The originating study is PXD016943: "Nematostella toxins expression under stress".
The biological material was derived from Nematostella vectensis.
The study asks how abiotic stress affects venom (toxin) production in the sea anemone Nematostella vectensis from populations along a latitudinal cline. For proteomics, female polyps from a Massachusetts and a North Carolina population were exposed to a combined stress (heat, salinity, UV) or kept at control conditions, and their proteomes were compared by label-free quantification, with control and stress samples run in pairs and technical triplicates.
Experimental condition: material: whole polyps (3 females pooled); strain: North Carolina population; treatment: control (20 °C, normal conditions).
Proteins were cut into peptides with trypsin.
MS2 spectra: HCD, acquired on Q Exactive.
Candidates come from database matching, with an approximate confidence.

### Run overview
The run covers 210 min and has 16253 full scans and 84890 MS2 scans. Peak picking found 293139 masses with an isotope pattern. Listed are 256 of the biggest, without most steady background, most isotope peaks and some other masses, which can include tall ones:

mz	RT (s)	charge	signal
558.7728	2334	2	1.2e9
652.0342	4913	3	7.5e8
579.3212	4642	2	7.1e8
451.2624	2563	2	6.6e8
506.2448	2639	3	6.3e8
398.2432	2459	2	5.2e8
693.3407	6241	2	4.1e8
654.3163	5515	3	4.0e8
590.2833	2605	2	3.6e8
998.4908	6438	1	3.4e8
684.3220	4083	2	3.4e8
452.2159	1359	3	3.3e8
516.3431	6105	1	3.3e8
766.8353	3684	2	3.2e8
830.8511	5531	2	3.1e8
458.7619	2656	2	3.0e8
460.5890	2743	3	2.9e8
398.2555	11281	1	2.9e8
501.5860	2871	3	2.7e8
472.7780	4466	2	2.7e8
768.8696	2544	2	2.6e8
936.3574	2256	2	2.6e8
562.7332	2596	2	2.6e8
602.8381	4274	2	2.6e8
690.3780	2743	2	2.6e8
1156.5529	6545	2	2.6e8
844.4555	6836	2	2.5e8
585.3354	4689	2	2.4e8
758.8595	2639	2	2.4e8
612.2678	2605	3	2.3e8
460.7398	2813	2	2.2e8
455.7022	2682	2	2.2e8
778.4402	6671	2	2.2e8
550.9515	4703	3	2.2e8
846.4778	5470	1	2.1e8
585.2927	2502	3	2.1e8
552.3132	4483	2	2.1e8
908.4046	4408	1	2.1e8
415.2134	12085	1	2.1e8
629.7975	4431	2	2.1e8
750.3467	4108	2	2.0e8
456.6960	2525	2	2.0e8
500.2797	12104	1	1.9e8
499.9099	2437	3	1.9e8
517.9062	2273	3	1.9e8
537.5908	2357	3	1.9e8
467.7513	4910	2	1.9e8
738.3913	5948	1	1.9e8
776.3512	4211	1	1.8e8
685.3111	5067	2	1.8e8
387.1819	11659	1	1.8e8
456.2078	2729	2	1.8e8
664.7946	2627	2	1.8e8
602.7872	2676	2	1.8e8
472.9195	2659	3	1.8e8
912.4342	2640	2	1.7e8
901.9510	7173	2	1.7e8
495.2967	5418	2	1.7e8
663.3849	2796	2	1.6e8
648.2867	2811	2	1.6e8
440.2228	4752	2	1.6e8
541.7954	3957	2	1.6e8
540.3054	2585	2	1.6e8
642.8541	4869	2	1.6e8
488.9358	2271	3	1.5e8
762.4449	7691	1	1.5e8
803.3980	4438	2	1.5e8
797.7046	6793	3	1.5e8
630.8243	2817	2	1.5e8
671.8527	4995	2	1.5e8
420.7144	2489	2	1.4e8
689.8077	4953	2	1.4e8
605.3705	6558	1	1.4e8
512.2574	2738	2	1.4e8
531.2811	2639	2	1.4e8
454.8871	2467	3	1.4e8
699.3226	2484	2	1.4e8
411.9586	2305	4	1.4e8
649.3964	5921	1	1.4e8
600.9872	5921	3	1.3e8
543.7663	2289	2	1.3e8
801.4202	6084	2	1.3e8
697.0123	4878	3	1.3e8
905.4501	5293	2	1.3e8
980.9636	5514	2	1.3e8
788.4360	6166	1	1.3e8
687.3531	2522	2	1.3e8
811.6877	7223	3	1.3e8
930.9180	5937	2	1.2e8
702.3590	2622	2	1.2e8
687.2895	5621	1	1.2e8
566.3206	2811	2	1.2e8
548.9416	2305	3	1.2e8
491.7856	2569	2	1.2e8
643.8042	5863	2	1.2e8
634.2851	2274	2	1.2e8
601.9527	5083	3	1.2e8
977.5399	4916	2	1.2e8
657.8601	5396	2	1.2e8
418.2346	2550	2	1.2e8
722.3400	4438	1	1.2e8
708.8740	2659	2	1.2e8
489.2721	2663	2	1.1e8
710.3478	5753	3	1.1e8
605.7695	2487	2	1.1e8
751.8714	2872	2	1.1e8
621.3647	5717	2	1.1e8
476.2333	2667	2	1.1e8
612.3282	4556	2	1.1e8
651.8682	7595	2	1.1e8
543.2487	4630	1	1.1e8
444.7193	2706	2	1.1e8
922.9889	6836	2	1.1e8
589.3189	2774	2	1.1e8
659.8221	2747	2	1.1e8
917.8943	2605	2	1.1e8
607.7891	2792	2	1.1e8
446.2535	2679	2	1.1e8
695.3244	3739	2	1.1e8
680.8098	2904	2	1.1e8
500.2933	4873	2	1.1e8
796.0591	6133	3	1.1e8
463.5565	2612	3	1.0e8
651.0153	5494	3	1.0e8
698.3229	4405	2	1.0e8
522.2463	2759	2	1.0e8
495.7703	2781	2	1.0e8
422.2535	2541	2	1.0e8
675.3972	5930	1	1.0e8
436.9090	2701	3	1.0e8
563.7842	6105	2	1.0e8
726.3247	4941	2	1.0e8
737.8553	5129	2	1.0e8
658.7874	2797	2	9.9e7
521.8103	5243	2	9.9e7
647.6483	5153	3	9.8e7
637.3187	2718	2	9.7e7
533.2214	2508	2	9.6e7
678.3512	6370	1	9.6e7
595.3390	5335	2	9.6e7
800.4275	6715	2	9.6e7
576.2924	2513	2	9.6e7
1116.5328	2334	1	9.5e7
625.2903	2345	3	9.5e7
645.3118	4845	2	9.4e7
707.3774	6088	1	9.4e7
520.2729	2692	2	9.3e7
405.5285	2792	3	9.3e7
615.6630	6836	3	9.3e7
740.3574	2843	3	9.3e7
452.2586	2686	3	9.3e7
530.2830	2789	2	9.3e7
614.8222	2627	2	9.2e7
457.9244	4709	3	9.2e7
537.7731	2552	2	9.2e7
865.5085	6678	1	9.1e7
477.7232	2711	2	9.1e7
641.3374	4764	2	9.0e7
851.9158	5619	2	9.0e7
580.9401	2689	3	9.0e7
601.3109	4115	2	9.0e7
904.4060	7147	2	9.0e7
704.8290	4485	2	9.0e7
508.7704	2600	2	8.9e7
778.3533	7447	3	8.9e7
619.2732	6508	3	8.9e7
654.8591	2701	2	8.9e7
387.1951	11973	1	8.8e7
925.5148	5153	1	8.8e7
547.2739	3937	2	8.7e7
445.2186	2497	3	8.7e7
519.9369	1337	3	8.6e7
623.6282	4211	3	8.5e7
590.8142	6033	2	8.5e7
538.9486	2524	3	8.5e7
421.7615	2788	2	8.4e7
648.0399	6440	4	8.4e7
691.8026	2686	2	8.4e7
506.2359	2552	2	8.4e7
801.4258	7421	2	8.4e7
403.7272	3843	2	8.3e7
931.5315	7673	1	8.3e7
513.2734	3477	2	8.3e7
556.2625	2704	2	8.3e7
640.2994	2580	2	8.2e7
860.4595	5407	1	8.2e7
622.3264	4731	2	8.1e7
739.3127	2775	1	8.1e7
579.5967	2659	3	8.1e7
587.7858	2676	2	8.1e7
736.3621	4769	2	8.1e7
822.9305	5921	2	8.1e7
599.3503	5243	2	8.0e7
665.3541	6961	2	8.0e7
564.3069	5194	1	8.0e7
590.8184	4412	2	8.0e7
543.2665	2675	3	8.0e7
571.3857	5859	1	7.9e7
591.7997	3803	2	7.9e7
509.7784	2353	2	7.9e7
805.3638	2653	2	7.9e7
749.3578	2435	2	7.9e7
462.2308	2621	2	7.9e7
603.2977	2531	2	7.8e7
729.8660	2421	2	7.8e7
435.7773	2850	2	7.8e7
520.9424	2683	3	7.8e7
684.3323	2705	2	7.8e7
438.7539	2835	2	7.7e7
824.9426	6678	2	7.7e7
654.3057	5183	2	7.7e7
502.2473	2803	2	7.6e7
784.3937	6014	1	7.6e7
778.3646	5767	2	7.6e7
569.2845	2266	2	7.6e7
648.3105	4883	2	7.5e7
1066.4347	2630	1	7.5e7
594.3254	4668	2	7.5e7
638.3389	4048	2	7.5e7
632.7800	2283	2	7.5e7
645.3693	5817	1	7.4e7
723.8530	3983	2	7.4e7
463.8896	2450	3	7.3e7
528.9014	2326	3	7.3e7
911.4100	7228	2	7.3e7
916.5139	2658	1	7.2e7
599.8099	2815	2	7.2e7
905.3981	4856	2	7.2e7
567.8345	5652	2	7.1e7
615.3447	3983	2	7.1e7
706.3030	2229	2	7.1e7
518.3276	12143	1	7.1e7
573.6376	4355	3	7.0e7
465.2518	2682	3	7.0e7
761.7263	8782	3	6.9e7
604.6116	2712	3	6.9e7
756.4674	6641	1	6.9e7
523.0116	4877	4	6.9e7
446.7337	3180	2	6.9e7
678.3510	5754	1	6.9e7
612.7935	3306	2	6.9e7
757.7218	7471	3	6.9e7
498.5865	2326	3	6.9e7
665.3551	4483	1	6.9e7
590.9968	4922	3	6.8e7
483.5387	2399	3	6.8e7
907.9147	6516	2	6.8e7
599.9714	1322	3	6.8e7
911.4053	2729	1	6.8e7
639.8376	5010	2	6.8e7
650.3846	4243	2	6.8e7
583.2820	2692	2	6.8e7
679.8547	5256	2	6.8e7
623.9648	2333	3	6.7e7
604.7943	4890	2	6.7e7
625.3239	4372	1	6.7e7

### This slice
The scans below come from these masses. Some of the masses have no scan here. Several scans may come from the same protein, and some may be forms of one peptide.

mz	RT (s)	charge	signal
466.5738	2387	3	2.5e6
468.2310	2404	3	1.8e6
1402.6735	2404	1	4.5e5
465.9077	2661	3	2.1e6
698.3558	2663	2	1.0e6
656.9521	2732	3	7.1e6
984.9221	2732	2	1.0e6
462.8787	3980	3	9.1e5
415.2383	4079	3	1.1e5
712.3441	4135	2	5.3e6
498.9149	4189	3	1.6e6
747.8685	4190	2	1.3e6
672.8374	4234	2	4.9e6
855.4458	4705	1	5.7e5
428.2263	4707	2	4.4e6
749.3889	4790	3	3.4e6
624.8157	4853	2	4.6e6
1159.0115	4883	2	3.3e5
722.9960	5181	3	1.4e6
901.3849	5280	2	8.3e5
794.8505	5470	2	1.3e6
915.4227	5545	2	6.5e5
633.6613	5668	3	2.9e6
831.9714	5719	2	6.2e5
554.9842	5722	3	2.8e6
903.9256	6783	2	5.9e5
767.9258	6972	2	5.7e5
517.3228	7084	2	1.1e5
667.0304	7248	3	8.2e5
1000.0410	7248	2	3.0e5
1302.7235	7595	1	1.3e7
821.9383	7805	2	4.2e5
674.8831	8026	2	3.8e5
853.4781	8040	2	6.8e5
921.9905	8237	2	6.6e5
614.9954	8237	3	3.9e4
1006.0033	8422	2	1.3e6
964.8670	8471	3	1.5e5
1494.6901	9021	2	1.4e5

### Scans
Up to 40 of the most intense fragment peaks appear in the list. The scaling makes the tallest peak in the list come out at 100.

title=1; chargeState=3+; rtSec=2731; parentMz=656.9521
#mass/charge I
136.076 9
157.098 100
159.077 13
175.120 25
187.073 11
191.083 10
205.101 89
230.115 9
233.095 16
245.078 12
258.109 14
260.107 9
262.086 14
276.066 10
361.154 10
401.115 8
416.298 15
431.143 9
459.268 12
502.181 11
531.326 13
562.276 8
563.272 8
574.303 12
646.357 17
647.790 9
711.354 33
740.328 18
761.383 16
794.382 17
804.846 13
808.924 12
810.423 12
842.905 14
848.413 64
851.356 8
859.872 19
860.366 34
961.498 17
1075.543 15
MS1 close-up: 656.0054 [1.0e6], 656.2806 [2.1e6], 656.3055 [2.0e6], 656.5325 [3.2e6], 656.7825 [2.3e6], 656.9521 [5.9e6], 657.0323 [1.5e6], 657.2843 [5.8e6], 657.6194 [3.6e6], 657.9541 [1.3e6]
Proposed peptides:
1. TMQEC(cam)DENLSDDDLKR, probability 99%
Protein: EF-hand domain-containing protein (NEMVEDRAFT_v1g236522, A7RPP0)
What each peak is:
y1: 175.120
a2: 205.101
int(QE-CO): 230.115
b2: 233.095
int(DE): 245.078
int(QE): 258.109
int(MQ): 260.107
int(C(cam)D): 276.066
b3: 361.154
y3: 416.298
y4: 531.326
y5: 646.357
y12++: 740.328
y6: 761.383
y13++: 804.846
y7: 848.413
y14-H2O++: 859.872
y14-NH3++: 860.366
y8: 961.498
y9: 1075.543

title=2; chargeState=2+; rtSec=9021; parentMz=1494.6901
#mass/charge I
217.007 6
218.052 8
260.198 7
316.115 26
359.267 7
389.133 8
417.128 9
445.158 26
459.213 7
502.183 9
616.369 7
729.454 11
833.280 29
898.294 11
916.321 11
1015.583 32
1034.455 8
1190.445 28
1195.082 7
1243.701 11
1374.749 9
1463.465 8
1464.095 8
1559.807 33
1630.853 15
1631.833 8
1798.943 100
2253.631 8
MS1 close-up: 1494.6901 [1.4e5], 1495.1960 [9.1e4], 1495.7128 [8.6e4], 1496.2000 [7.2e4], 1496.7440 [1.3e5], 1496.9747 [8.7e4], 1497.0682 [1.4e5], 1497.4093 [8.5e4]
Proposed peptides:
1. (ac)-SDAEGDDTTQQPAAGGAMDINTALQEVLK, probability 90%
Protein: 40S ribosomal protein S12 (NEMVEDRAFT_v1g171532, A7SK96)
What each peak is:
y2: 260.198
b3: 316.115
y3: 359.267
int(GDDT): 389.133
int(EGDD): 417.128
b4: 445.158
b5: 502.183
y5: 616.369
y6: 729.454
b8: 833.280
b9-H2O: 916.321
y9: 1015.583
b11: 1190.445
y11: 1243.701
y15: 1559.807
y16: 1630.853
y18: 1798.943

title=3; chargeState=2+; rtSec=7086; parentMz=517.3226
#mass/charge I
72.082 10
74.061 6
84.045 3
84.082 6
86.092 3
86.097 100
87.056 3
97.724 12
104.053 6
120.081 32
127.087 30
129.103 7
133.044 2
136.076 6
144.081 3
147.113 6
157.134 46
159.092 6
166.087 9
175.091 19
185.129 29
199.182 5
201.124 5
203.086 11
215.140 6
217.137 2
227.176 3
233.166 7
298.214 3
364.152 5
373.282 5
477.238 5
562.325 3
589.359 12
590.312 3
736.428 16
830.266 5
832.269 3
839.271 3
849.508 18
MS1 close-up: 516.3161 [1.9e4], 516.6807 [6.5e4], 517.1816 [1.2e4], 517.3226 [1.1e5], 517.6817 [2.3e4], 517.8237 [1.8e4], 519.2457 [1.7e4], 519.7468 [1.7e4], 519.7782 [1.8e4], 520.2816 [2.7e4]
Proposed peptides:
1. ALLFTDLIK, probability 98%
Protein: VPS35 endosomal protein-sorting factor-like (NEMVEDRAFT_v1g167661, A7S8D2)
What each peak is:
imm T: 74.061
imm K-NH3: 84.082
imm L/I: 86.097
imm F: 120.081
y1-H2O: 129.103
y1: 147.113
a2: 157.134
b2: 185.129
int(LL-CO): 199.182
int(LL): 227.176
b3: 298.214
int(FTD): 364.152
y3: 373.282
int(LFTD): 477.238
y5: 589.359
y6: 736.428
y7: 849.508

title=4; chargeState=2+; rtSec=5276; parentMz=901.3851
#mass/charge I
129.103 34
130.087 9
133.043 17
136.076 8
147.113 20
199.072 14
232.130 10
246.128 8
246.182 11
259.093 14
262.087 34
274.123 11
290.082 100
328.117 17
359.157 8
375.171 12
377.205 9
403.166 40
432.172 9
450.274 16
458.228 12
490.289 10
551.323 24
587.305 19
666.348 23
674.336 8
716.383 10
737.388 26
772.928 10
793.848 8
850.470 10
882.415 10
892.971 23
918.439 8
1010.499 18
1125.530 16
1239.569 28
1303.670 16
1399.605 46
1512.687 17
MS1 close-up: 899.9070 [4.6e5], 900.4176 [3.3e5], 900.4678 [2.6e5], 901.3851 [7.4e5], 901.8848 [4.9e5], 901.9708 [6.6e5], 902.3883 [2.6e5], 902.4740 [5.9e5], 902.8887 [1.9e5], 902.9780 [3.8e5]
Proposed peptides:
1. C(cam)EIC(cam)NDC(cam)LADTGFVK, probability 99%
Protein: LIM domain-containing protein (NEMVEDRAFT_v1g160257, A7RLT9)
What each peak is:
y1-H2O: 129.103
y1-NH3: 130.087
a1: 133.043
y1: 147.113
int(IC(cam)-CO): 246.128
y2: 246.182
a2: 262.087
int(IC(cam)): 274.123
b2: 290.082
a3: 375.171
b3: 403.166
y4: 450.274
y5: 551.323
y6: 666.348
y7: 737.388
y8: 850.470
y9: 1010.499
y10: 1125.530
y11: 1239.569
y12: 1399.605
y13: 1512.687

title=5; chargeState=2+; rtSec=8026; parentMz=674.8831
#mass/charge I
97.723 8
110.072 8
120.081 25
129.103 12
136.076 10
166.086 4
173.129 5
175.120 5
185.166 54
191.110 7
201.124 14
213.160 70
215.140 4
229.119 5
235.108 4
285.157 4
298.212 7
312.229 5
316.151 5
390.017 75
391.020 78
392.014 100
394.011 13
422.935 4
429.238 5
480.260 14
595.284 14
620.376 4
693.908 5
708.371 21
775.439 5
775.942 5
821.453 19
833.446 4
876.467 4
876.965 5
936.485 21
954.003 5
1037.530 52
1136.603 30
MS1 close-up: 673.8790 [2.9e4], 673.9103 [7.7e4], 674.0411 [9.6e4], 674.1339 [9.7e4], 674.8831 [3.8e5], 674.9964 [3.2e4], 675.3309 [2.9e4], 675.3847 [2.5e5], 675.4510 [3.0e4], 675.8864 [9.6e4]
Proposed peptides:
1. VLVTDILDTFGR, probability 99%
Protein: VPS35 endosomal protein-sorting factor-like (NEMVEDRAFT_v1g167661, A7S8D2)
What each peak is:
imm F: 120.081
int(VT-CO): 173.129
y1: 175.120
a2: 185.166
int(VT): 201.124
b2: 213.160
int(DI): 229.119
b3: 312.229
int(VTD): 316.151
int(LVTD): 429.238
y4: 480.260
y5: 595.284
y6: 708.371
y7: 821.453
y8: 936.485
y9: 1037.530
y10: 1136.603

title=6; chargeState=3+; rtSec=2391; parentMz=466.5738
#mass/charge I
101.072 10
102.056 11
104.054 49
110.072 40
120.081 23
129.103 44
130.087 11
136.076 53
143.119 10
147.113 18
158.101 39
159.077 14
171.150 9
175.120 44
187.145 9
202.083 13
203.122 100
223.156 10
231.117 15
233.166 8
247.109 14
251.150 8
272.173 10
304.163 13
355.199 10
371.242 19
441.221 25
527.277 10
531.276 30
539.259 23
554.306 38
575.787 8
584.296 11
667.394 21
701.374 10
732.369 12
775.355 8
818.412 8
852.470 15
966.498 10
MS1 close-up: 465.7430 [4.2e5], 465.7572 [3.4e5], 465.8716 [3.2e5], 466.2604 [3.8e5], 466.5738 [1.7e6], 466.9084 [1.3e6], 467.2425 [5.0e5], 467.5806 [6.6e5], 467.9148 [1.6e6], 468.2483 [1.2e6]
Proposed peptides:
1. MVNSNGQILHER, probability 99%
Protein: LIM domain-containing protein (NEMVEDRAFT_v1g160257, A7RLT9)
What each peak is:
imm Q: 101.072
imm E: 102.056
imm M: 104.054
imm H: 110.072
y1: 175.120
int(NS): 202.083
a2: 203.122
int(LH-CO): 223.156
b2: 231.117
int(LH): 251.150
y2: 304.163
y3: 441.221
y9++: 527.277
b10-NH3++: 539.259
y4: 554.306
y10-NH3++: 575.787
y10++: 584.296
y5: 667.394
y7: 852.470

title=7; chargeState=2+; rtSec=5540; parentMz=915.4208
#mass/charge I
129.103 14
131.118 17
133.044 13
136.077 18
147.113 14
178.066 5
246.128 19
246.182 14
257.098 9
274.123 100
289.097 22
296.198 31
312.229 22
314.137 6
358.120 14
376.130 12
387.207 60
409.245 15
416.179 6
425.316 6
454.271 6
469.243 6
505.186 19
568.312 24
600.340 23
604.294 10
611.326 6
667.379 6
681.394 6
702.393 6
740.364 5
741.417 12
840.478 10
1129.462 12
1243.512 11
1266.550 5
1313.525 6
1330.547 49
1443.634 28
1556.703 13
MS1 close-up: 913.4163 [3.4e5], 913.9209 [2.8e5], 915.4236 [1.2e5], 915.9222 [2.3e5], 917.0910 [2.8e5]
Proposed peptides:
1. LC(cam)ILSNNC(cam)DEAMYVK, probability 99%
Protein: 40S ribosomal protein S12 (NEMVEDRAFT_v1g171532, A7SK96)
What each peak is:
y1-H2O: 129.103
imm C(cam): 133.044
imm Y: 136.077
y1: 147.113
a2: 246.128
y2: 246.182
b2: 274.123
b3: 387.207
y3: 409.245
y5: 611.326
y6: 740.364
y9: 1129.462
y10: 1243.512
y11-NH3: 1313.525
y11: 1330.547
y12: 1443.634
y13: 1556.703

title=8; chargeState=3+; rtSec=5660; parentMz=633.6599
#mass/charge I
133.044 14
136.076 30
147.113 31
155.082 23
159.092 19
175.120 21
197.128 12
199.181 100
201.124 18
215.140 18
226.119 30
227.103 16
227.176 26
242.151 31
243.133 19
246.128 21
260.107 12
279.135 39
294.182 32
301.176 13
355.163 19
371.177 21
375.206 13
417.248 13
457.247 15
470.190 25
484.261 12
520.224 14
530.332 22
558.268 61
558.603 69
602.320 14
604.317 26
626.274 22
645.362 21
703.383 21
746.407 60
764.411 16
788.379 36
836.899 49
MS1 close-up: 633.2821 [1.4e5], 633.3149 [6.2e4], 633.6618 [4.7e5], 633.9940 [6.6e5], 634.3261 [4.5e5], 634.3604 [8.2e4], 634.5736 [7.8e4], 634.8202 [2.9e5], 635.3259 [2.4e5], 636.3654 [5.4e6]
Proposed peptides:
1. C(cam)VAHGTPESTLTDILER, probability 90%
Protein: VPS35 endosomal protein-sorting factor-like (NEMVEDRAFT_v1g167661, A7S8D2)
What each peak is:
a1: 133.044
y1: 175.120
b2: 260.107
y3: 417.248
y4: 530.332
b6: 626.274
y5: 645.362
y6: 746.407

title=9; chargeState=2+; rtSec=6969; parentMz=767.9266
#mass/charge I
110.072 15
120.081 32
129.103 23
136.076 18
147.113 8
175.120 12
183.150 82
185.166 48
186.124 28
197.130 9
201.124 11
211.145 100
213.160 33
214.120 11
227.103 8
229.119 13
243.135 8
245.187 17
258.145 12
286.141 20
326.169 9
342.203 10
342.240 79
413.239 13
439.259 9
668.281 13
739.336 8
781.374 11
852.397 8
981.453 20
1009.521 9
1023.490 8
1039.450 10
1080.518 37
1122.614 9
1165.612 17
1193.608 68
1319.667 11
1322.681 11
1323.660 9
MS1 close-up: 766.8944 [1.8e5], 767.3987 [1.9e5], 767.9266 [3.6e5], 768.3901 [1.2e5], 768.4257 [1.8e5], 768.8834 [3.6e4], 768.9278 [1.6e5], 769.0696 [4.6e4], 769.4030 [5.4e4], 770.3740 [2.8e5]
Proposed peptides:
1. LVEALC(cam)AEHGIPLL, probability 99%
Protein: 40S ribosomal protein S12 (NEMVEDRAFT_v1g171532, A7SK96)
What each peak is:
imm H: 110.072
int(IP-CO): 183.150
a2: 185.166
int(VE-CO): 201.124
int(IP): 211.145
b2: 213.160
int(VE): 229.119
y2: 245.187
b3: 342.203
y3: 342.240
b4: 413.239
y9: 1009.521
b9: 1023.490
b10: 1080.518
y10: 1122.614
a11: 1165.612
b11: 1193.608
y12: 1322.681

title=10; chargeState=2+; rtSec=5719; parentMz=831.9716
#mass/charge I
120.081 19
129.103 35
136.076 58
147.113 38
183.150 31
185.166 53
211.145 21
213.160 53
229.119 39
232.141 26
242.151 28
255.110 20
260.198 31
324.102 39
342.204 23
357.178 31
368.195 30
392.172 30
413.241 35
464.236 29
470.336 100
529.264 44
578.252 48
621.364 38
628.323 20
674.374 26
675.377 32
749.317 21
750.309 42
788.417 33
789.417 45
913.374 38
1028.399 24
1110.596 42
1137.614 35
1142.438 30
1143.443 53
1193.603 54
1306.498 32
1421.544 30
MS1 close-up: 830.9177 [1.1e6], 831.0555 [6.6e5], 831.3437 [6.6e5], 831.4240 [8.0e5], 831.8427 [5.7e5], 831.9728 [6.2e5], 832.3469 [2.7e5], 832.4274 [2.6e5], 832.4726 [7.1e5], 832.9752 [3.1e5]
Compared with scan 9, this peptide measures about 128.09 Da heavier. Shared peaks include scan 9's b2, b3, b4 and b11. Moved by the same mass: scan 9's y3 to 470.336 (y4 here), y9 to 1137.614 (y10 here).
Proposed peptides:
1. LVEALC(cam)AEHGIPLLK, probability 99%
Protein: 40S ribosomal protein S12 (NEMVEDRAFT_v1g171532, A7SK96)
What each peak is:
y1-H2O: 129.103
y1: 147.113
a2: 185.166
b2: 213.160
y2: 260.198
b3: 342.204
b4: 413.241
y4: 470.336
y10: 1137.614
b11: 1193.603

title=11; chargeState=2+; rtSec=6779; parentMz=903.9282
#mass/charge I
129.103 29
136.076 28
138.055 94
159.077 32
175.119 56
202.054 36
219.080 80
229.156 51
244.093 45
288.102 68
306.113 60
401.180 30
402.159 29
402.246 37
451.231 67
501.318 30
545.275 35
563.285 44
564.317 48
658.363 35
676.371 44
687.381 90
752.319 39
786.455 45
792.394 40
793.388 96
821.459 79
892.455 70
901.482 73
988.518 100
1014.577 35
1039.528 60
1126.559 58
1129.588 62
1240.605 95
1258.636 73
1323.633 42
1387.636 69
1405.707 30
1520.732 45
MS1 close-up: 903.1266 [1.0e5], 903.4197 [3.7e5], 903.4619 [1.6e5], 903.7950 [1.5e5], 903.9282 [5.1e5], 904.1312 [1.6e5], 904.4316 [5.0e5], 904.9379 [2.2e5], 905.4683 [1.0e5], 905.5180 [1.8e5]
Proposed peptides:
1. SAQDFEDLDVGEVLNR, probability 90%
Protein: Uncharacterized protein (NEMVEDRAFT_v1g240580, A7RTJ6)
What each peak is:
b2: 159.077
y1: 175.119
b4: 402.159
y3: 402.246
y4: 501.318
y6: 687.381
y7: 786.455
y8: 901.482
y9: 1014.577
y10: 1129.588
y11-H2O: 1240.605
y11: 1258.636
b13-H2O: 1387.636
y12: 1405.707
y13: 1520.732

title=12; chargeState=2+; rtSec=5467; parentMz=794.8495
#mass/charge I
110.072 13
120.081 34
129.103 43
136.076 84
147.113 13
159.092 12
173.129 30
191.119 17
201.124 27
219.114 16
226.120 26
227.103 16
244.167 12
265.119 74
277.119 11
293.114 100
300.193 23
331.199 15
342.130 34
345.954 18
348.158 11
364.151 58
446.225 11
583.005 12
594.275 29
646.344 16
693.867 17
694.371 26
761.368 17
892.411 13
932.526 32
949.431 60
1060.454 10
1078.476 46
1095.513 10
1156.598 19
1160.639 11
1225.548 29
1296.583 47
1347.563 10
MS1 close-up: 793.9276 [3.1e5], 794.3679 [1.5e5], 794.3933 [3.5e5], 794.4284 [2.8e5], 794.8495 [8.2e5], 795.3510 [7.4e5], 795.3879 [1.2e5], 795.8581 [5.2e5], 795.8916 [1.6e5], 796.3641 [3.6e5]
Proposed peptides:
1. YEAFEGMDSIDSPK, probability 99%
Protein: PCI domain-containing protein (NEMVEDRAFT_v1g219029, A7SXG5)
What each peak is:
imm F: 120.081
y1-H2O: 129.103
imm Y: 136.076
y1: 147.113
int(SI-CO): 173.129
int(AF-CO): 191.119
int(SI): 201.124
int(AF): 219.114
y2: 244.167
a2: 265.119
int(FE): 277.119
b2: 293.114
y3: 331.199
int(EAF): 348.158
b3: 364.151
y4: 446.225
y6: 646.344
y7: 761.368
y8: 892.411
y9: 949.431
y10: 1078.476
y11: 1225.548
y12: 1296.583

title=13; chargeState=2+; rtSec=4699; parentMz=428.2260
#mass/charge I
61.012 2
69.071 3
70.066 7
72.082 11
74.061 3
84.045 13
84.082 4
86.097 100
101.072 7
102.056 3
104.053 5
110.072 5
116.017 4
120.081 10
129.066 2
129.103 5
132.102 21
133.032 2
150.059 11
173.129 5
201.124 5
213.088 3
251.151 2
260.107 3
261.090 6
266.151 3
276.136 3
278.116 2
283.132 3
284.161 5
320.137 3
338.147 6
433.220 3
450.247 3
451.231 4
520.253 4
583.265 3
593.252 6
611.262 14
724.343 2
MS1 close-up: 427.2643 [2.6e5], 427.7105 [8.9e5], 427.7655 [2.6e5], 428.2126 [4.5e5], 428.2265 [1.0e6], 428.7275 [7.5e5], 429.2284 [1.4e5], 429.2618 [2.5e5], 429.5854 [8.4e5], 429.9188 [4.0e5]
Proposed peptides:
1. EAHLC(cam)IL, probability 90%
Protein: 40S ribosomal protein S12 (NEMVEDRAFT_v1g171532, A7SK96)
What each peak is:
imm E-H2O: 84.045
imm L/I: 86.097
a1: 102.056
imm H: 110.072
y1: 132.102
int(HL): 251.151
b3-H2O: 320.137
b3: 338.147
b4-H2O: 433.220
b4: 451.231
a5: 583.265
b5-H2O: 593.252
b5: 611.262
b6: 724.343

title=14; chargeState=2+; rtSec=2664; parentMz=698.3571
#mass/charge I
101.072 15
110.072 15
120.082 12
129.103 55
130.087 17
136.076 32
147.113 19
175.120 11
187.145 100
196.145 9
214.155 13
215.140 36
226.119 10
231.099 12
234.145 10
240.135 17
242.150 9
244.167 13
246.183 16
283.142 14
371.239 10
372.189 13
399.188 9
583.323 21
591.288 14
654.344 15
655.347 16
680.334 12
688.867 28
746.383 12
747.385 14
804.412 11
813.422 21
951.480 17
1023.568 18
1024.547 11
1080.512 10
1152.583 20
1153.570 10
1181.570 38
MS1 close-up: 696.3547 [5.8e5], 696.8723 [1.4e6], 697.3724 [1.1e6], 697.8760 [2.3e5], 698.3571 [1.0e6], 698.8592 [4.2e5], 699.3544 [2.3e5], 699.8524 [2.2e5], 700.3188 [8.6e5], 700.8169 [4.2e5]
Proposed peptides:
1. TITEFDGEKEVK, probability 99%
Protein: Uncharacterized protein (NEMVEDRAFT_v1g240580, A7RTJ6)
What each peak is:
imm F: 120.082
y1-H2O: 129.103
y1-NH3: 130.087
y1: 147.113
a2: 187.145
b2: 215.140
y2: 246.183
y10++: 591.288
y7: 804.412
y8: 951.480
y10: 1181.570

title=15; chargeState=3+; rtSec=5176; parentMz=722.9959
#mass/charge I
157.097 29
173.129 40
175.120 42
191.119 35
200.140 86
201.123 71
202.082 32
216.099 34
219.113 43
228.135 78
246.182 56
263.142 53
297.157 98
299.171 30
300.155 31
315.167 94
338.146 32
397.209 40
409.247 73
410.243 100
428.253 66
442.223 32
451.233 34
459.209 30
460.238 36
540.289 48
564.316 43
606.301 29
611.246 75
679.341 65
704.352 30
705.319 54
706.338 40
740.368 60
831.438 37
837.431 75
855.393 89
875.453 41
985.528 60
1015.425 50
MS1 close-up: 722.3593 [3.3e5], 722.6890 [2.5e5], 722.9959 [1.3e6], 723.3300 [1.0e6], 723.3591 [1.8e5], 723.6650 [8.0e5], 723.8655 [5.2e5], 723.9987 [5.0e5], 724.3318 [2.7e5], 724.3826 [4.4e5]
Compared with scan 7, this peptide measures about 337.14 Da heavier. Shared peaks include that scan's y2, y3 and y6.
Proposed peptides:
1. EAHLC(cam)ILSNNC(cam)DEAMYVK, probability 99%
Protein: 40S ribosomal protein S12 (NEMVEDRAFT_v1g171532, A7SK96)
What each peak is:
y2: 246.182
int(LSN-H2O): 297.157
int(LSN): 315.167
b3: 338.146
y3: 409.247
int(ILSN): 428.253
b4: 451.233
y4: 540.289
b6-H2O: 706.338
y6: 740.368
b7: 837.431
y7: 855.393
y8: 1015.425

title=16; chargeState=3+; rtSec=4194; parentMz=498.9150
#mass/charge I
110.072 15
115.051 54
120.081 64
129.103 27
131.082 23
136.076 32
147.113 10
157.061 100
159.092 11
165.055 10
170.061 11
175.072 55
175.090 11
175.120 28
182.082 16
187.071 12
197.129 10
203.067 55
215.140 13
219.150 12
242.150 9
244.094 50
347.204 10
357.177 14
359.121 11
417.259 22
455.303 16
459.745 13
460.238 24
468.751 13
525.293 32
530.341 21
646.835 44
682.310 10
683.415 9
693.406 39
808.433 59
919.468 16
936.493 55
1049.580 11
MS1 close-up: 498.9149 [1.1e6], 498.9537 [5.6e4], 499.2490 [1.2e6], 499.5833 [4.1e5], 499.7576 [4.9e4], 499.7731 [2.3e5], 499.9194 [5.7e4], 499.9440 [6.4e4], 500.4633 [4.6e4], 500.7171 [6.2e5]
Proposed peptides:
1. SDGGEIQDYLNKR, probability 99%
Protein: Glutaredoxin-2, mitochondrial (NEMVEDRAFT_v1g227249, A7SJ69)
What each peak is:
int(GG): 115.051
imm Y: 136.076
a2: 175.072
y1: 175.120
int(GE): 187.071
b2: 203.067
int(IQ): 242.150
int(QD): 244.094
y5++: 347.204
int(IQD): 357.177
int(DGGE): 359.121
y3: 417.259
y7-H2O++: 459.745
y7-NH3++: 460.238
y7++: 468.751
y8++: 525.293
y4: 530.341
y11++: 646.835
y5: 693.406
y6: 808.433
y7-NH3: 919.468
y7: 936.493
y8: 1049.580

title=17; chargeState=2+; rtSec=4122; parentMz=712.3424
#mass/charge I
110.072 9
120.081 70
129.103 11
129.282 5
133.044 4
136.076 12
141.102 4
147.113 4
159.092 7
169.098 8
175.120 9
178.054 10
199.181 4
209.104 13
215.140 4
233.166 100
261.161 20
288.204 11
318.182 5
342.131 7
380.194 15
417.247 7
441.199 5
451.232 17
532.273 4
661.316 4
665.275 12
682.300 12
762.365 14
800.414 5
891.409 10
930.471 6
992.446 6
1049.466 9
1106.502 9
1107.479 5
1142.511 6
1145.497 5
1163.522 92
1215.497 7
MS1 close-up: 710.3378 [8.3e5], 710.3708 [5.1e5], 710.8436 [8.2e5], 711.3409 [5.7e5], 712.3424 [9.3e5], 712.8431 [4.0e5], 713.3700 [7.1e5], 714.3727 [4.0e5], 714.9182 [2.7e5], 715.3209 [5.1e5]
Proposed peptides:
1. FIGGGTETEDLER, probability 99%
Protein: Glutaredoxin-2, mitochondrial (NEMVEDRAFT_v1g227249, A7SJ69)
What each peak is:
imm F: 120.081
y1: 175.120
a2: 233.166
b2: 261.161
b3: 318.182
y3: 417.247
y4: 532.273
y5: 661.316
y6: 762.365
y7: 891.409
y8: 992.446
y9: 1049.466
y10: 1106.502
y11-H2O: 1145.497
y11: 1163.522

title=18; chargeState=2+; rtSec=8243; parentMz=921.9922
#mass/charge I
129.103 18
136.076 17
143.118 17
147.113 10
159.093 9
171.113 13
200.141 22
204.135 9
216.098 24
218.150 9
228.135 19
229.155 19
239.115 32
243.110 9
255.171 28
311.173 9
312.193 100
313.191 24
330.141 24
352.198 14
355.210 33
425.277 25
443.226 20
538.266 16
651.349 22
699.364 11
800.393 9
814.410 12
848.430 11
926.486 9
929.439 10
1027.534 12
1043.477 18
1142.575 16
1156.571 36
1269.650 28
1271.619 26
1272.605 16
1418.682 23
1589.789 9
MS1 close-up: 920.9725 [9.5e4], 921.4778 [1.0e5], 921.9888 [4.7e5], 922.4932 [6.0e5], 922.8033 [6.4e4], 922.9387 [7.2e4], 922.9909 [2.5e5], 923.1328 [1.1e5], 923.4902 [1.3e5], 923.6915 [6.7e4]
Proposed peptides:
1. THLDALYDNLLSQNLL, probability 99%
Protein: PCI domain-containing protein (NEMVEDRAFT_v1g219029, A7SXG5)
What each peak is:
imm Y: 136.076
b2: 239.115
int(SQN): 330.141
b3: 352.198
int(LSQN): 443.226
b5: 538.266
b6: 651.349
b7: 814.410
b8: 929.439
b9: 1043.477
b10: 1156.571
b11: 1269.650

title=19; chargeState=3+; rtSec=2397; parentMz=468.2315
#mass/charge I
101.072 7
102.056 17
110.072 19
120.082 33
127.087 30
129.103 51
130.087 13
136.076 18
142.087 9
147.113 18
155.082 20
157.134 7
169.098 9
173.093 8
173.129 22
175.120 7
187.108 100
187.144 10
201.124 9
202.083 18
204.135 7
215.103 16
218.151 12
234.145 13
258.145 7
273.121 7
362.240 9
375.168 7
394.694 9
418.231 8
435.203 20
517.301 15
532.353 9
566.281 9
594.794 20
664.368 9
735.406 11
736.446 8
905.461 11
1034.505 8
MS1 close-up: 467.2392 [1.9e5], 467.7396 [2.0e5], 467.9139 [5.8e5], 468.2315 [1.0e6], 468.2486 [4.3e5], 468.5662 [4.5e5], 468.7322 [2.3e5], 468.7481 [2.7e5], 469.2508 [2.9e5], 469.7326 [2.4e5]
Proposed peptides:
1. DVGPEDEEGIKSK, probability 99%
Protein: PCI domain-containing protein (NEMVEDRAFT_v1g219029, A7SXG5)
What each peak is:
imm E: 102.056
y1-H2O: 129.103
y1-NH3: 130.087
y1: 147.113
a2: 187.108
b2: 215.103
y2: 234.145
y3: 362.240
y5: 532.353
y10++: 566.281
y11++: 594.794
y8: 905.461
y9: 1034.505

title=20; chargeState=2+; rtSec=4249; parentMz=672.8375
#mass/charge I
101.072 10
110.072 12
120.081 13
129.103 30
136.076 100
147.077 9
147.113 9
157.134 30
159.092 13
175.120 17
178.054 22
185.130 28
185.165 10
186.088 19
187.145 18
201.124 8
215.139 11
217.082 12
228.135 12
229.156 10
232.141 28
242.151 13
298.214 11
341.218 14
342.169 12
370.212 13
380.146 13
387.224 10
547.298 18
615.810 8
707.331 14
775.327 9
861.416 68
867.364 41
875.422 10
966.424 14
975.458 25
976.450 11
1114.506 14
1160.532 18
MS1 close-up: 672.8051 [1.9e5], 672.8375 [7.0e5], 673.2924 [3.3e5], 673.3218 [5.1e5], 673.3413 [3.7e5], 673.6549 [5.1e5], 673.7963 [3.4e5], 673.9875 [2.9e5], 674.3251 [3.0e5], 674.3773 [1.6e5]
Proposed peptides:
1. ALGQNPTEDMIR, probability 90%
Protein: EF-hand domain-containing protein (NEMVEDRAFT_v1g236522, A7RPP0)
What each peak is:
imm Q: 101.072
a2: 157.134
y1: 175.120
b2: 185.130
b3: 242.151
b4: 370.212
y7: 861.416
y8: 975.458
y10: 1160.532

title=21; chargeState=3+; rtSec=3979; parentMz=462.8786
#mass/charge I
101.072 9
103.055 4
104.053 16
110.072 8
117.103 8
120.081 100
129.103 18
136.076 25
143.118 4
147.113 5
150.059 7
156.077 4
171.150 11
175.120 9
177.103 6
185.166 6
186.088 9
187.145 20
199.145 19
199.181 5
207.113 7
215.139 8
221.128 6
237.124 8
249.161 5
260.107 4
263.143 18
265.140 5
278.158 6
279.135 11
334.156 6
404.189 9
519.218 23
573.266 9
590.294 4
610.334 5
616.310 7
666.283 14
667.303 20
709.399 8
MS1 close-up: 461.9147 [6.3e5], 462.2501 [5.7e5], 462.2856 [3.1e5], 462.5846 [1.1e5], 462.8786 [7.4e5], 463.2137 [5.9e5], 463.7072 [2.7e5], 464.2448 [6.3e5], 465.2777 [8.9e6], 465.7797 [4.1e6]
Proposed peptides:
1. KEAFNMFDNDR, probability 99%
Protein: EF-hand domain-containing protein (NEMVEDRAFT_v1g236522, A7RPP0)
What each peak is:
imm M: 104.053
imm F: 120.081
y1: 175.120
y4++: 260.107
y3: 404.189
y4: 519.218
b5-NH3: 573.266
b5: 590.294
y5: 666.283

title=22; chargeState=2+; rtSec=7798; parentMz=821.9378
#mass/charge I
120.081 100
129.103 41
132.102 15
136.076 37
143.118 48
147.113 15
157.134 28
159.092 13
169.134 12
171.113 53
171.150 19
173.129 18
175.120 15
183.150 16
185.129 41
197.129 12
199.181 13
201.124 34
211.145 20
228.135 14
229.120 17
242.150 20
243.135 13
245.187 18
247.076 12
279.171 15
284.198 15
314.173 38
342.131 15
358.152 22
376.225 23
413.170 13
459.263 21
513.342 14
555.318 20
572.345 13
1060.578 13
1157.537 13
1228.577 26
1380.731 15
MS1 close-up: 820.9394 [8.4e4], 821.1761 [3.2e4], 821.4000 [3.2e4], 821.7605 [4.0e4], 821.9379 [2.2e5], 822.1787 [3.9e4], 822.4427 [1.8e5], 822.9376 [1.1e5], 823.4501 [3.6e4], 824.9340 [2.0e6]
Proposed peptides:
1. ALEIQSSSPDEAIGLL, probability 90%
Protein: PCI domain-containing protein (NEMVEDRAFT_v1g219029, A7SXG5)
What each peak is:
y1: 132.102
a2: 157.134
b2: 185.129
int(AIG): 242.150
y2: 245.187
y3-H2O: 284.198
b3: 314.173
int(PDE): 342.131
int(PDEA): 413.170
b5: 555.318
b11: 1157.537
b12: 1228.577

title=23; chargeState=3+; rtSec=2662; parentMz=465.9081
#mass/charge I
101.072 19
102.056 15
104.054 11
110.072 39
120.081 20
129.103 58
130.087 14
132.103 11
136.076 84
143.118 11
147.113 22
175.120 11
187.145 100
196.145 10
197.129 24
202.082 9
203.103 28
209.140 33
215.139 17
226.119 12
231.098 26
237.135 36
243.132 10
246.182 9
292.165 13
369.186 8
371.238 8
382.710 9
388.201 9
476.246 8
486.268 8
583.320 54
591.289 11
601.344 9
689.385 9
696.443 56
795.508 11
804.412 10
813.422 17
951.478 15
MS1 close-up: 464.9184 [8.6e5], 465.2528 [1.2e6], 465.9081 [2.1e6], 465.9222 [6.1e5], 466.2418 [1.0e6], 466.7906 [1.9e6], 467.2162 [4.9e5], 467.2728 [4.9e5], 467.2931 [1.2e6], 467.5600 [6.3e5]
The same neutral mass as scan 14, in a different charge state and at about the same time. The peaks in common include that scan's b2, y1, y2, y7, y8 and y10++.
Proposed peptides:
1. TITEFDGEKEVK, probability 99%
Protein: Uncharacterized protein (NEMVEDRAFT_v1g240580, A7RTJ6)
What each peak is:
imm E: 102.056
imm F: 120.081
y1-H2O: 129.103
y1-NH3: 130.087
y1: 147.113
a2: 187.145
b2-H2O: 197.129
b2: 215.139
y2: 246.182
y8++: 476.246
y10++: 591.289
y6: 689.385
y7: 804.412
y8: 951.478

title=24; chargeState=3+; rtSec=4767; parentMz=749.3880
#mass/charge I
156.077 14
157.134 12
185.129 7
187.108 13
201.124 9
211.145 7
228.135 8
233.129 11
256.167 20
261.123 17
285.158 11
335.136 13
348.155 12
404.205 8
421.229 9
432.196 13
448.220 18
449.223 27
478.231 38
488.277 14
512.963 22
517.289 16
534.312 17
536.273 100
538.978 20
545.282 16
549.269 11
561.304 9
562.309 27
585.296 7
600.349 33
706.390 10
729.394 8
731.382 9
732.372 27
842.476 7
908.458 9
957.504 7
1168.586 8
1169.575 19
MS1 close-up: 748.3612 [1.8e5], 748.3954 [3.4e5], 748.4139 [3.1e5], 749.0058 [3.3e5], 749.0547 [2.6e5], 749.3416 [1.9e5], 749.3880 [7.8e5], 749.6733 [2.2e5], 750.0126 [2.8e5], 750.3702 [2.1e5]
Proposed peptides:
1. ALNSMNAAGKESLDLEPTVQR as its M+2 isotope, probability 85%
Protein: Uncharacterized protein (NEMVEDRAFT_v1g240580, A7RTJ6)
What each peak is:
a2: 157.134
b2: 185.129
y5: 600.349
y6: 729.394
y7: 842.476
y8: 957.504

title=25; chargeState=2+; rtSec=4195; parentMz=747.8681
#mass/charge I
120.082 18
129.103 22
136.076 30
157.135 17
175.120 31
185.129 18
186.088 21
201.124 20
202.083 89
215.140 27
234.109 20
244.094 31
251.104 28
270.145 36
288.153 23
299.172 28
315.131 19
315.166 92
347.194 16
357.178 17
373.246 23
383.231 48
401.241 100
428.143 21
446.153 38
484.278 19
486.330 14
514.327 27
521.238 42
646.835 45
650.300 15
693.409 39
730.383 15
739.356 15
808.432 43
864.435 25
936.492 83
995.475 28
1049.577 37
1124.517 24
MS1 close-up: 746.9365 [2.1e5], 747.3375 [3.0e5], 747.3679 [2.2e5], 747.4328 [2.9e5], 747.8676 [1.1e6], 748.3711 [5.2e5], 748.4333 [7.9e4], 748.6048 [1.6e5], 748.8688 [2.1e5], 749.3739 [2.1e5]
Same neutral mass as scan 16, at another charge and at about the same time. Recurring here: scan 16's y1, y5, y6, y7, y8 and y11++.
Proposed peptides:
1. SDGGEIQDYLNKR, probability 99%
Protein: Glutaredoxin-2, mitochondrial (NEMVEDRAFT_v1g227249, A7SJ69)
What each peak is:
imm Y: 136.076
y1: 175.120
int(GGE): 244.094
int(IQD): 357.178
b5-H2O: 428.143
b5: 446.153
y11++: 646.835
y5: 693.409
prec-NH3++: 739.356
y6: 808.432
y7: 936.492
y8: 1049.577

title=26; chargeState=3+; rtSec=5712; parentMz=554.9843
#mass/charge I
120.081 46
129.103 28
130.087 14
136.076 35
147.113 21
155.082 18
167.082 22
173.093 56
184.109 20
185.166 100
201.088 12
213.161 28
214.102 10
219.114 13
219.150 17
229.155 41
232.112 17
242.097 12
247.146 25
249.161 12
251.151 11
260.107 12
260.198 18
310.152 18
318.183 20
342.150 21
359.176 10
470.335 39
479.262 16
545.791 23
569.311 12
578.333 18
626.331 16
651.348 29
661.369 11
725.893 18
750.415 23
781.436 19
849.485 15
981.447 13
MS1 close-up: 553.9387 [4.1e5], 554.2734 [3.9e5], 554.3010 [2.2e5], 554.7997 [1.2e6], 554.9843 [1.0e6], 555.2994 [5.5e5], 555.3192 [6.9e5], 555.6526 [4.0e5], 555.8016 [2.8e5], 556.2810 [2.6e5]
The same neutral mass as scan 10, in a different charge state and at about the same time. Shared peaks include that scan's b2, y1, y2 and y4.
Proposed peptides:
1. LVEALC(cam)AEHGIPLLK, probability 90%
Protein: 40S ribosomal protein S12 (NEMVEDRAFT_v1g171532, A7SK96)
What each peak is:
y1-H2O: 129.103
y1-NH3: 130.087
y1: 147.113
a2: 185.166
b2: 213.161
y2: 260.198
y4: 470.335
y10++: 569.311
y12++: 661.369
y13++: 725.893

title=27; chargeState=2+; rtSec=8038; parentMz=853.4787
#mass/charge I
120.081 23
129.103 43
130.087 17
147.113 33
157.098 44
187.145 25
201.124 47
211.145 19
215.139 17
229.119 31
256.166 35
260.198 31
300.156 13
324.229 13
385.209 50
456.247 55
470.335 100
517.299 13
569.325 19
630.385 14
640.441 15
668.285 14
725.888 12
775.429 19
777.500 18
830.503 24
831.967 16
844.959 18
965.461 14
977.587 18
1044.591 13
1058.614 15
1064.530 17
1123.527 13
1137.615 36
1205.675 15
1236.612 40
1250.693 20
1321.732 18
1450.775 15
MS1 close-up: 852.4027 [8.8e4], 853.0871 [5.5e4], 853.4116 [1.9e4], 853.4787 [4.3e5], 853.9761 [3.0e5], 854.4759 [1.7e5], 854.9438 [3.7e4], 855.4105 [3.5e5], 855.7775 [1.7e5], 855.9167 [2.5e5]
Against scan 26, the neutral mass is about 43.01 Da heavier. The peaks in common include scan 26's y1, y2, y4 and y13++. Shifted by that mass: that scan's b2 to 256.166.
Proposed peptides:
1. (carb)-LVEALC(cam)AEHGIPLLK, probability 90%
Protein: 40S ribosomal protein S12 (NEMVEDRAFT_v1g171532, A7SK96)
What each peak is:
a1: 129.103
y1-NH3: 130.087
y1: 147.113
b1: 157.098
int(VE-CO): 201.124
int(IP): 211.145
int(VE): 229.119
b2: 256.166
y2: 260.198
int(VEA): 300.156
int(IPL): 324.229
b3: 385.209
b4: 456.247
y4: 470.335
b5: 569.325
y6: 640.441
y13++: 725.888
y14++: 775.429
y7: 777.500
prec-NH3++: 844.959
y9: 977.587
b10: 1123.527
y10: 1137.615
b11: 1236.612
y11: 1250.693
y12: 1321.732
y13: 1450.775

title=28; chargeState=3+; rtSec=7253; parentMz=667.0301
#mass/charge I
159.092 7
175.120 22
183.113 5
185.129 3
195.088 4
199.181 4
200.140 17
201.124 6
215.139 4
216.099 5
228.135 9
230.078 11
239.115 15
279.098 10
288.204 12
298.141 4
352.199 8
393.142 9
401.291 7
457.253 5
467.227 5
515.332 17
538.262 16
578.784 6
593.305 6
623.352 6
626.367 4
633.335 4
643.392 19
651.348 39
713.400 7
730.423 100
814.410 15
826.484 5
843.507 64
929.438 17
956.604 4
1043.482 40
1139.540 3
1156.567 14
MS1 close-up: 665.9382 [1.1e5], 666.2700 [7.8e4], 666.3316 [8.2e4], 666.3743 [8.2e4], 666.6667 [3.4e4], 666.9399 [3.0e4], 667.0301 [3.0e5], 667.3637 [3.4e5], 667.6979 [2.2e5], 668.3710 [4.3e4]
Relative to scan 18, this peptide measures about 156.10 Da heavier. Shared peaks include scan 18's b2, b3, b5, b6, b7, b8, b9 and b10.
Proposed peptides:
1. THLDALYDNLLSQNLLR, probability 99%
Protein: PCI domain-containing protein (NEMVEDRAFT_v1g219029, A7SXG5)
What each peak is:
y1: 175.120
int(LS-H2O): 183.113
int(AL): 185.129
int(NL-CO): 200.140
int(LS): 201.124
int(SQ): 216.099
int(NL): 228.135
int(DN): 230.078
b2: 239.115
int(YD): 279.098
y2: 288.204
b3: 352.199
int(YDN): 393.142
y3: 401.291
b4: 467.227
y4: 515.332
b5: 538.262
b10++: 578.784
a6: 623.352
y5-NH3: 626.367
b6-H2O: 633.335
y5: 643.392
b6: 651.348
y6-NH3: 713.400
y6: 730.423
b7: 814.410
y7-NH3: 826.484
y7: 843.507
b8: 929.438
b9: 1043.482
b10-NH3: 1139.540
b10: 1156.567

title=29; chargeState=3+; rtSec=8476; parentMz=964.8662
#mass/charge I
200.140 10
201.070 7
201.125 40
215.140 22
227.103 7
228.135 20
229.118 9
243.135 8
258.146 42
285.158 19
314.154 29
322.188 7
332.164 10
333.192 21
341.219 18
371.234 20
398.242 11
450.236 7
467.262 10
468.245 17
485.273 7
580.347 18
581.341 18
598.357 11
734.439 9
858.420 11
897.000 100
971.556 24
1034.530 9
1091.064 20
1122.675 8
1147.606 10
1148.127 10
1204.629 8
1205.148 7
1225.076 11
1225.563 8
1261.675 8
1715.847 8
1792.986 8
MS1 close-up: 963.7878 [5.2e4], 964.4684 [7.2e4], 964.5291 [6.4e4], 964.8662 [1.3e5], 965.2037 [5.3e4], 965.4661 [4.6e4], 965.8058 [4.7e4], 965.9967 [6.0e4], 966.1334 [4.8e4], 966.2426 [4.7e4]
Proposed peptides:
1. SLGLNLIIC(cam)DPPEEQKLPILSEVWK as its M+1 isotope, probability 90%
Protein: VPS35 endosomal protein-sorting factor-like (NEMVEDRAFT_v1g167661, A7S8D2)
What each peak is:
int(LN-CO): 200.140
b2: 201.125
int(PE): 227.103
int(LN): 228.135
int(EV): 229.118
b3: 258.146
int(GLN): 285.158
y2: 333.192
int(LNL): 341.219
b4: 371.234
int(LGLN): 398.242
b5-H2O: 467.262
b5-NH3: 468.245
b5: 485.273
b6-H2O: 580.347
b6-NH3: 581.341
b6: 598.357
y15++: 897.000
y8: 971.556
y17++: 1034.530
y18++: 1091.064
y19++: 1147.606
y15: 1792.986

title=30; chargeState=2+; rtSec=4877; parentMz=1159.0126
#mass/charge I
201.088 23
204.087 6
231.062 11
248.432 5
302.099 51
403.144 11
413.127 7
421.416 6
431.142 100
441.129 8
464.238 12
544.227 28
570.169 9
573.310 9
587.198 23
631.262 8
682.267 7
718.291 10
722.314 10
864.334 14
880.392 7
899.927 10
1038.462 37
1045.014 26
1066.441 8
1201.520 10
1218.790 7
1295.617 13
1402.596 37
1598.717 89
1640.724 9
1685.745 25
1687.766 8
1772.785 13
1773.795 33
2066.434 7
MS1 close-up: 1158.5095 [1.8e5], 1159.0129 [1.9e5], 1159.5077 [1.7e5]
Proposed peptides:
1. DDAEISSPVSNYGTSAEESTEK as its M+1 isotope, probability 99%
Protein: Uncharacterized protein (NEMVEDRAFT_v1g240580, A7RTJ6)
What each peak is:
int(AE): 201.088
b2: 231.062
b3: 302.099
a4: 403.144
b4-H2O: 413.127
b4: 431.142
y4: 464.238
b5: 544.227
b6: 631.262
b7: 718.291
y8: 880.392
y10: 1038.462
y11: 1201.520
y13: 1402.596
y15: 1598.717
y16: 1685.745
y17: 1772.785
y17 iso1: 1773.795

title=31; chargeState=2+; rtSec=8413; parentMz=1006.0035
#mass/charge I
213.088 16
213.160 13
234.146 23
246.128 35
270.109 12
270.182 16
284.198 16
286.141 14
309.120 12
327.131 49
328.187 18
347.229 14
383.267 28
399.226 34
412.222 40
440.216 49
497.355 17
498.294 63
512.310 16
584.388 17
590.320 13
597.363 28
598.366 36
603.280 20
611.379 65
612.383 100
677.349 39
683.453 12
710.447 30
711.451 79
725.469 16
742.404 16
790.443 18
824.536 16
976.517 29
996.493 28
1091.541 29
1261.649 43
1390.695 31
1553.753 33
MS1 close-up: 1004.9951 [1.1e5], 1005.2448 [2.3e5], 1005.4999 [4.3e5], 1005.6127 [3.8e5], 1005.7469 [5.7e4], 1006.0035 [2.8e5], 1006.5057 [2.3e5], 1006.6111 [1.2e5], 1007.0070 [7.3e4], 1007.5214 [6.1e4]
Proposed peptides: no confident match

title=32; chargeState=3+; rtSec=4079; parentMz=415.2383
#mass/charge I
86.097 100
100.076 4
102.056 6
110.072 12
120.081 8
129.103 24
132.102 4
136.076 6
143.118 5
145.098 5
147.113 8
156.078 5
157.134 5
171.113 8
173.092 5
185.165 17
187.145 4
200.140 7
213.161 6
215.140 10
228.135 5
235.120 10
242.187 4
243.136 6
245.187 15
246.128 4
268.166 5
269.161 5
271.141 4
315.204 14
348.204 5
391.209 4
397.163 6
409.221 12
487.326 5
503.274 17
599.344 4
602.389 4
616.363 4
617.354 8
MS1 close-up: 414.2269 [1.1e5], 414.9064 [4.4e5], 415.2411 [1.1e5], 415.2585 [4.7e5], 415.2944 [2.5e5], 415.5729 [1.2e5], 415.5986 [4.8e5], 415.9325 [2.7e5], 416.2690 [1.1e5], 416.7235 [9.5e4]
Proposed peptides:
1. KGEAEELGGLIK, probability 90%
Protein: PCI domain-containing protein (NEMVEDRAFT_v1g219029, A7SXG5)
What each peak is:
imm L/I: 86.097
imm E: 102.056
y1-H2O: 129.103
y1: 147.113
y3++: 187.145
int(LGG): 228.135
y2-H2O: 242.187
y5: 487.326

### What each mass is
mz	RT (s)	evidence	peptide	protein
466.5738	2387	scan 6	MVNSNGQILHER	LIM domain-containing protein (A7RLT9)
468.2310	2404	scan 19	DVGPEDEEGIKSK	PCI domain-containing protein (A7SXG5)
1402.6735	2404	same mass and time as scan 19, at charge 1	DVGPEDEEGIKSK	PCI domain-containing protein (A7SXG5)
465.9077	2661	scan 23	TITEFDGEKEVK	Uncharacterized protein (A7RTJ6)
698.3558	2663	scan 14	TITEFDGEKEVK	Uncharacterized protein (A7RTJ6)
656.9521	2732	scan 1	TMQEC(cam)DENLSDDDLKR	EF-hand domain-containing protein (A7RPP0)
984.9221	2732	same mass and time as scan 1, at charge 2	TMQEC(cam)DENLSDDDLKR	EF-hand domain-containing protein (A7RPP0)
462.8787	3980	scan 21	KEAFNMFDNDR	EF-hand domain-containing protein (A7RPP0)
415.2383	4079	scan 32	KGEAEELGGLIK	PCI domain-containing protein (A7SXG5)
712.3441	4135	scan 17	FIGGGTETEDLER	Glutaredoxin-2, mitochondrial (A7SJ69)
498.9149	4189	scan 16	SDGGEIQDYLNKR	Glutaredoxin-2, mitochondrial (A7SJ69)
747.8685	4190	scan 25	SDGGEIQDYLNKR	Glutaredoxin-2, mitochondrial (A7SJ69)
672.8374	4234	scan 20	ALGQNPTEDMIR	EF-hand domain-containing protein (A7RPP0)
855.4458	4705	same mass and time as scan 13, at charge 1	EAHLC(cam)IL	40S ribosomal protein S12 (A7SK96)
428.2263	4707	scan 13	EAHLC(cam)IL	40S ribosomal protein S12 (A7SK96)
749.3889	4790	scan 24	ALNSMNAAGKESLDLEPTVQR as its M+2 isotope	Uncharacterized protein (A7RTJ6)
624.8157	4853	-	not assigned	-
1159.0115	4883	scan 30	DDAEISSPVSNYGTSAEESTEK as its M+1 isotope	Uncharacterized protein (A7RTJ6)
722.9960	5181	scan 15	EAHLC(cam)ILSNNC(cam)DEAMYVK	40S ribosomal protein S12 (A7SK96)
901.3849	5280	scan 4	C(cam)EIC(cam)NDC(cam)LADTGFVK	LIM domain-containing protein (A7RLT9)
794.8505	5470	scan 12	YEAFEGMDSIDSPK	PCI domain-containing protein (A7SXG5)
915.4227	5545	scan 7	LC(cam)ILSNNC(cam)DEAMYVK	40S ribosomal protein S12 (A7SK96)
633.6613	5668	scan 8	C(cam)VAHGTPESTLTDILER	VPS35 endosomal protein-sorting factor-like (A7S8D2)
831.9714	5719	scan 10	LVEALC(cam)AEHGIPLLK	40S ribosomal protein S12 (A7SK96)
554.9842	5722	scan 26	LVEALC(cam)AEHGIPLLK	40S ribosomal protein S12 (A7SK96)
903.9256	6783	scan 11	SAQDFEDLDVGEVLNR	Uncharacterized protein (A7RTJ6)
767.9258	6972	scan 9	LVEALC(cam)AEHGIPLL	40S ribosomal protein S12 (A7SK96)
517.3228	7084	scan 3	ALLFTDLIK	VPS35 endosomal protein-sorting factor-like (A7S8D2)
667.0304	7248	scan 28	THLDALYDNLLSQNLLR	PCI domain-containing protein (A7SXG5)
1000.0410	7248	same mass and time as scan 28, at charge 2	THLDALYDNLLSQNLLR	PCI domain-containing protein (A7SXG5)
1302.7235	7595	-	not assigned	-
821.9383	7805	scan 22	ALEIQSSSPDEAIGLL	PCI domain-containing protein (A7SXG5)
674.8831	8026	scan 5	VLVTDILDTFGR	VPS35 endosomal protein-sorting factor-like (A7S8D2)
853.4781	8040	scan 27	(carb)-LVEALC(cam)AEHGIPLLK	40S ribosomal protein S12 (A7SK96)
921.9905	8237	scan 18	THLDALYDNLLSQNLL	PCI domain-containing protein (A7SXG5)
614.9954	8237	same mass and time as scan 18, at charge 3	THLDALYDNLLSQNLL	PCI domain-containing protein (A7SXG5)
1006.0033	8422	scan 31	not assigned	-
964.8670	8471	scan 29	SLGLNLIIC(cam)DPPEEQKLPILSEVWK as its M+1 isotope	VPS35 endosomal protein-sorting factor-like (A7S8D2)
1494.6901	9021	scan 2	(ac)-SDAEGDDTTQQPAAGGAMDINTALQEVLK	40S ribosomal protein S12 (A7SK96)

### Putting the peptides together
- Scans 1, 20 and 21: 3 peptides of EF-hand domain-containing protein (NEMVEDRAFT_v1g236522, A7RPP0). These scans cover residues 14-24, 39-50 and 107-122 of its 148 residues.
- Scans 2, 7, 9, 10, 13, 15, 26 and 27: 6 peptides of 40S ribosomal protein S12 (NEMVEDRAFT_v1g171532, A7SK96). These scans cover residues 2-30 and 53-85 of its 141 residues.
- Scans 3, 5, 8 and 29: 4 peptides of VPS35 endosomal protein-sorting factor-like (NEMVEDRAFT_v1g167661, A7S8D2). These scans cover residues 126-137, 301-317, 344-352 and 367-391 of its 862 residues.
- Scans 4 and 6: 2 peptides of LIM domain-containing protein (NEMVEDRAFT_v1g160257, A7RLT9). These scans cover residues 34-45 and 108-122 of its 345 residues.
- Scans 11, 14, 23, 24 and 30: 4 peptides of Uncharacterized protein (NEMVEDRAFT_v1g240580, A7RTJ6). These scans cover residues 24-45, 192-207, 374-385 and 431-451 of its 592 residues.
- Scans 12, 18, 19, 22, 28 and 32: 6 peptides of PCI domain-containing protein (NEMVEDRAFT_v1g219029, A7SXG5). These scans cover residues 8-23, 30-42, 56-67, 228-241 and 316-332 of its 405 residues.
- Scans 16, 17 and 25: 2 peptides of Glutaredoxin-2, mitochondrial (NEMVEDRAFT_v1g227249, A7SJ69). These scans cover residues 55-67 and 82-94 of its 108 residues.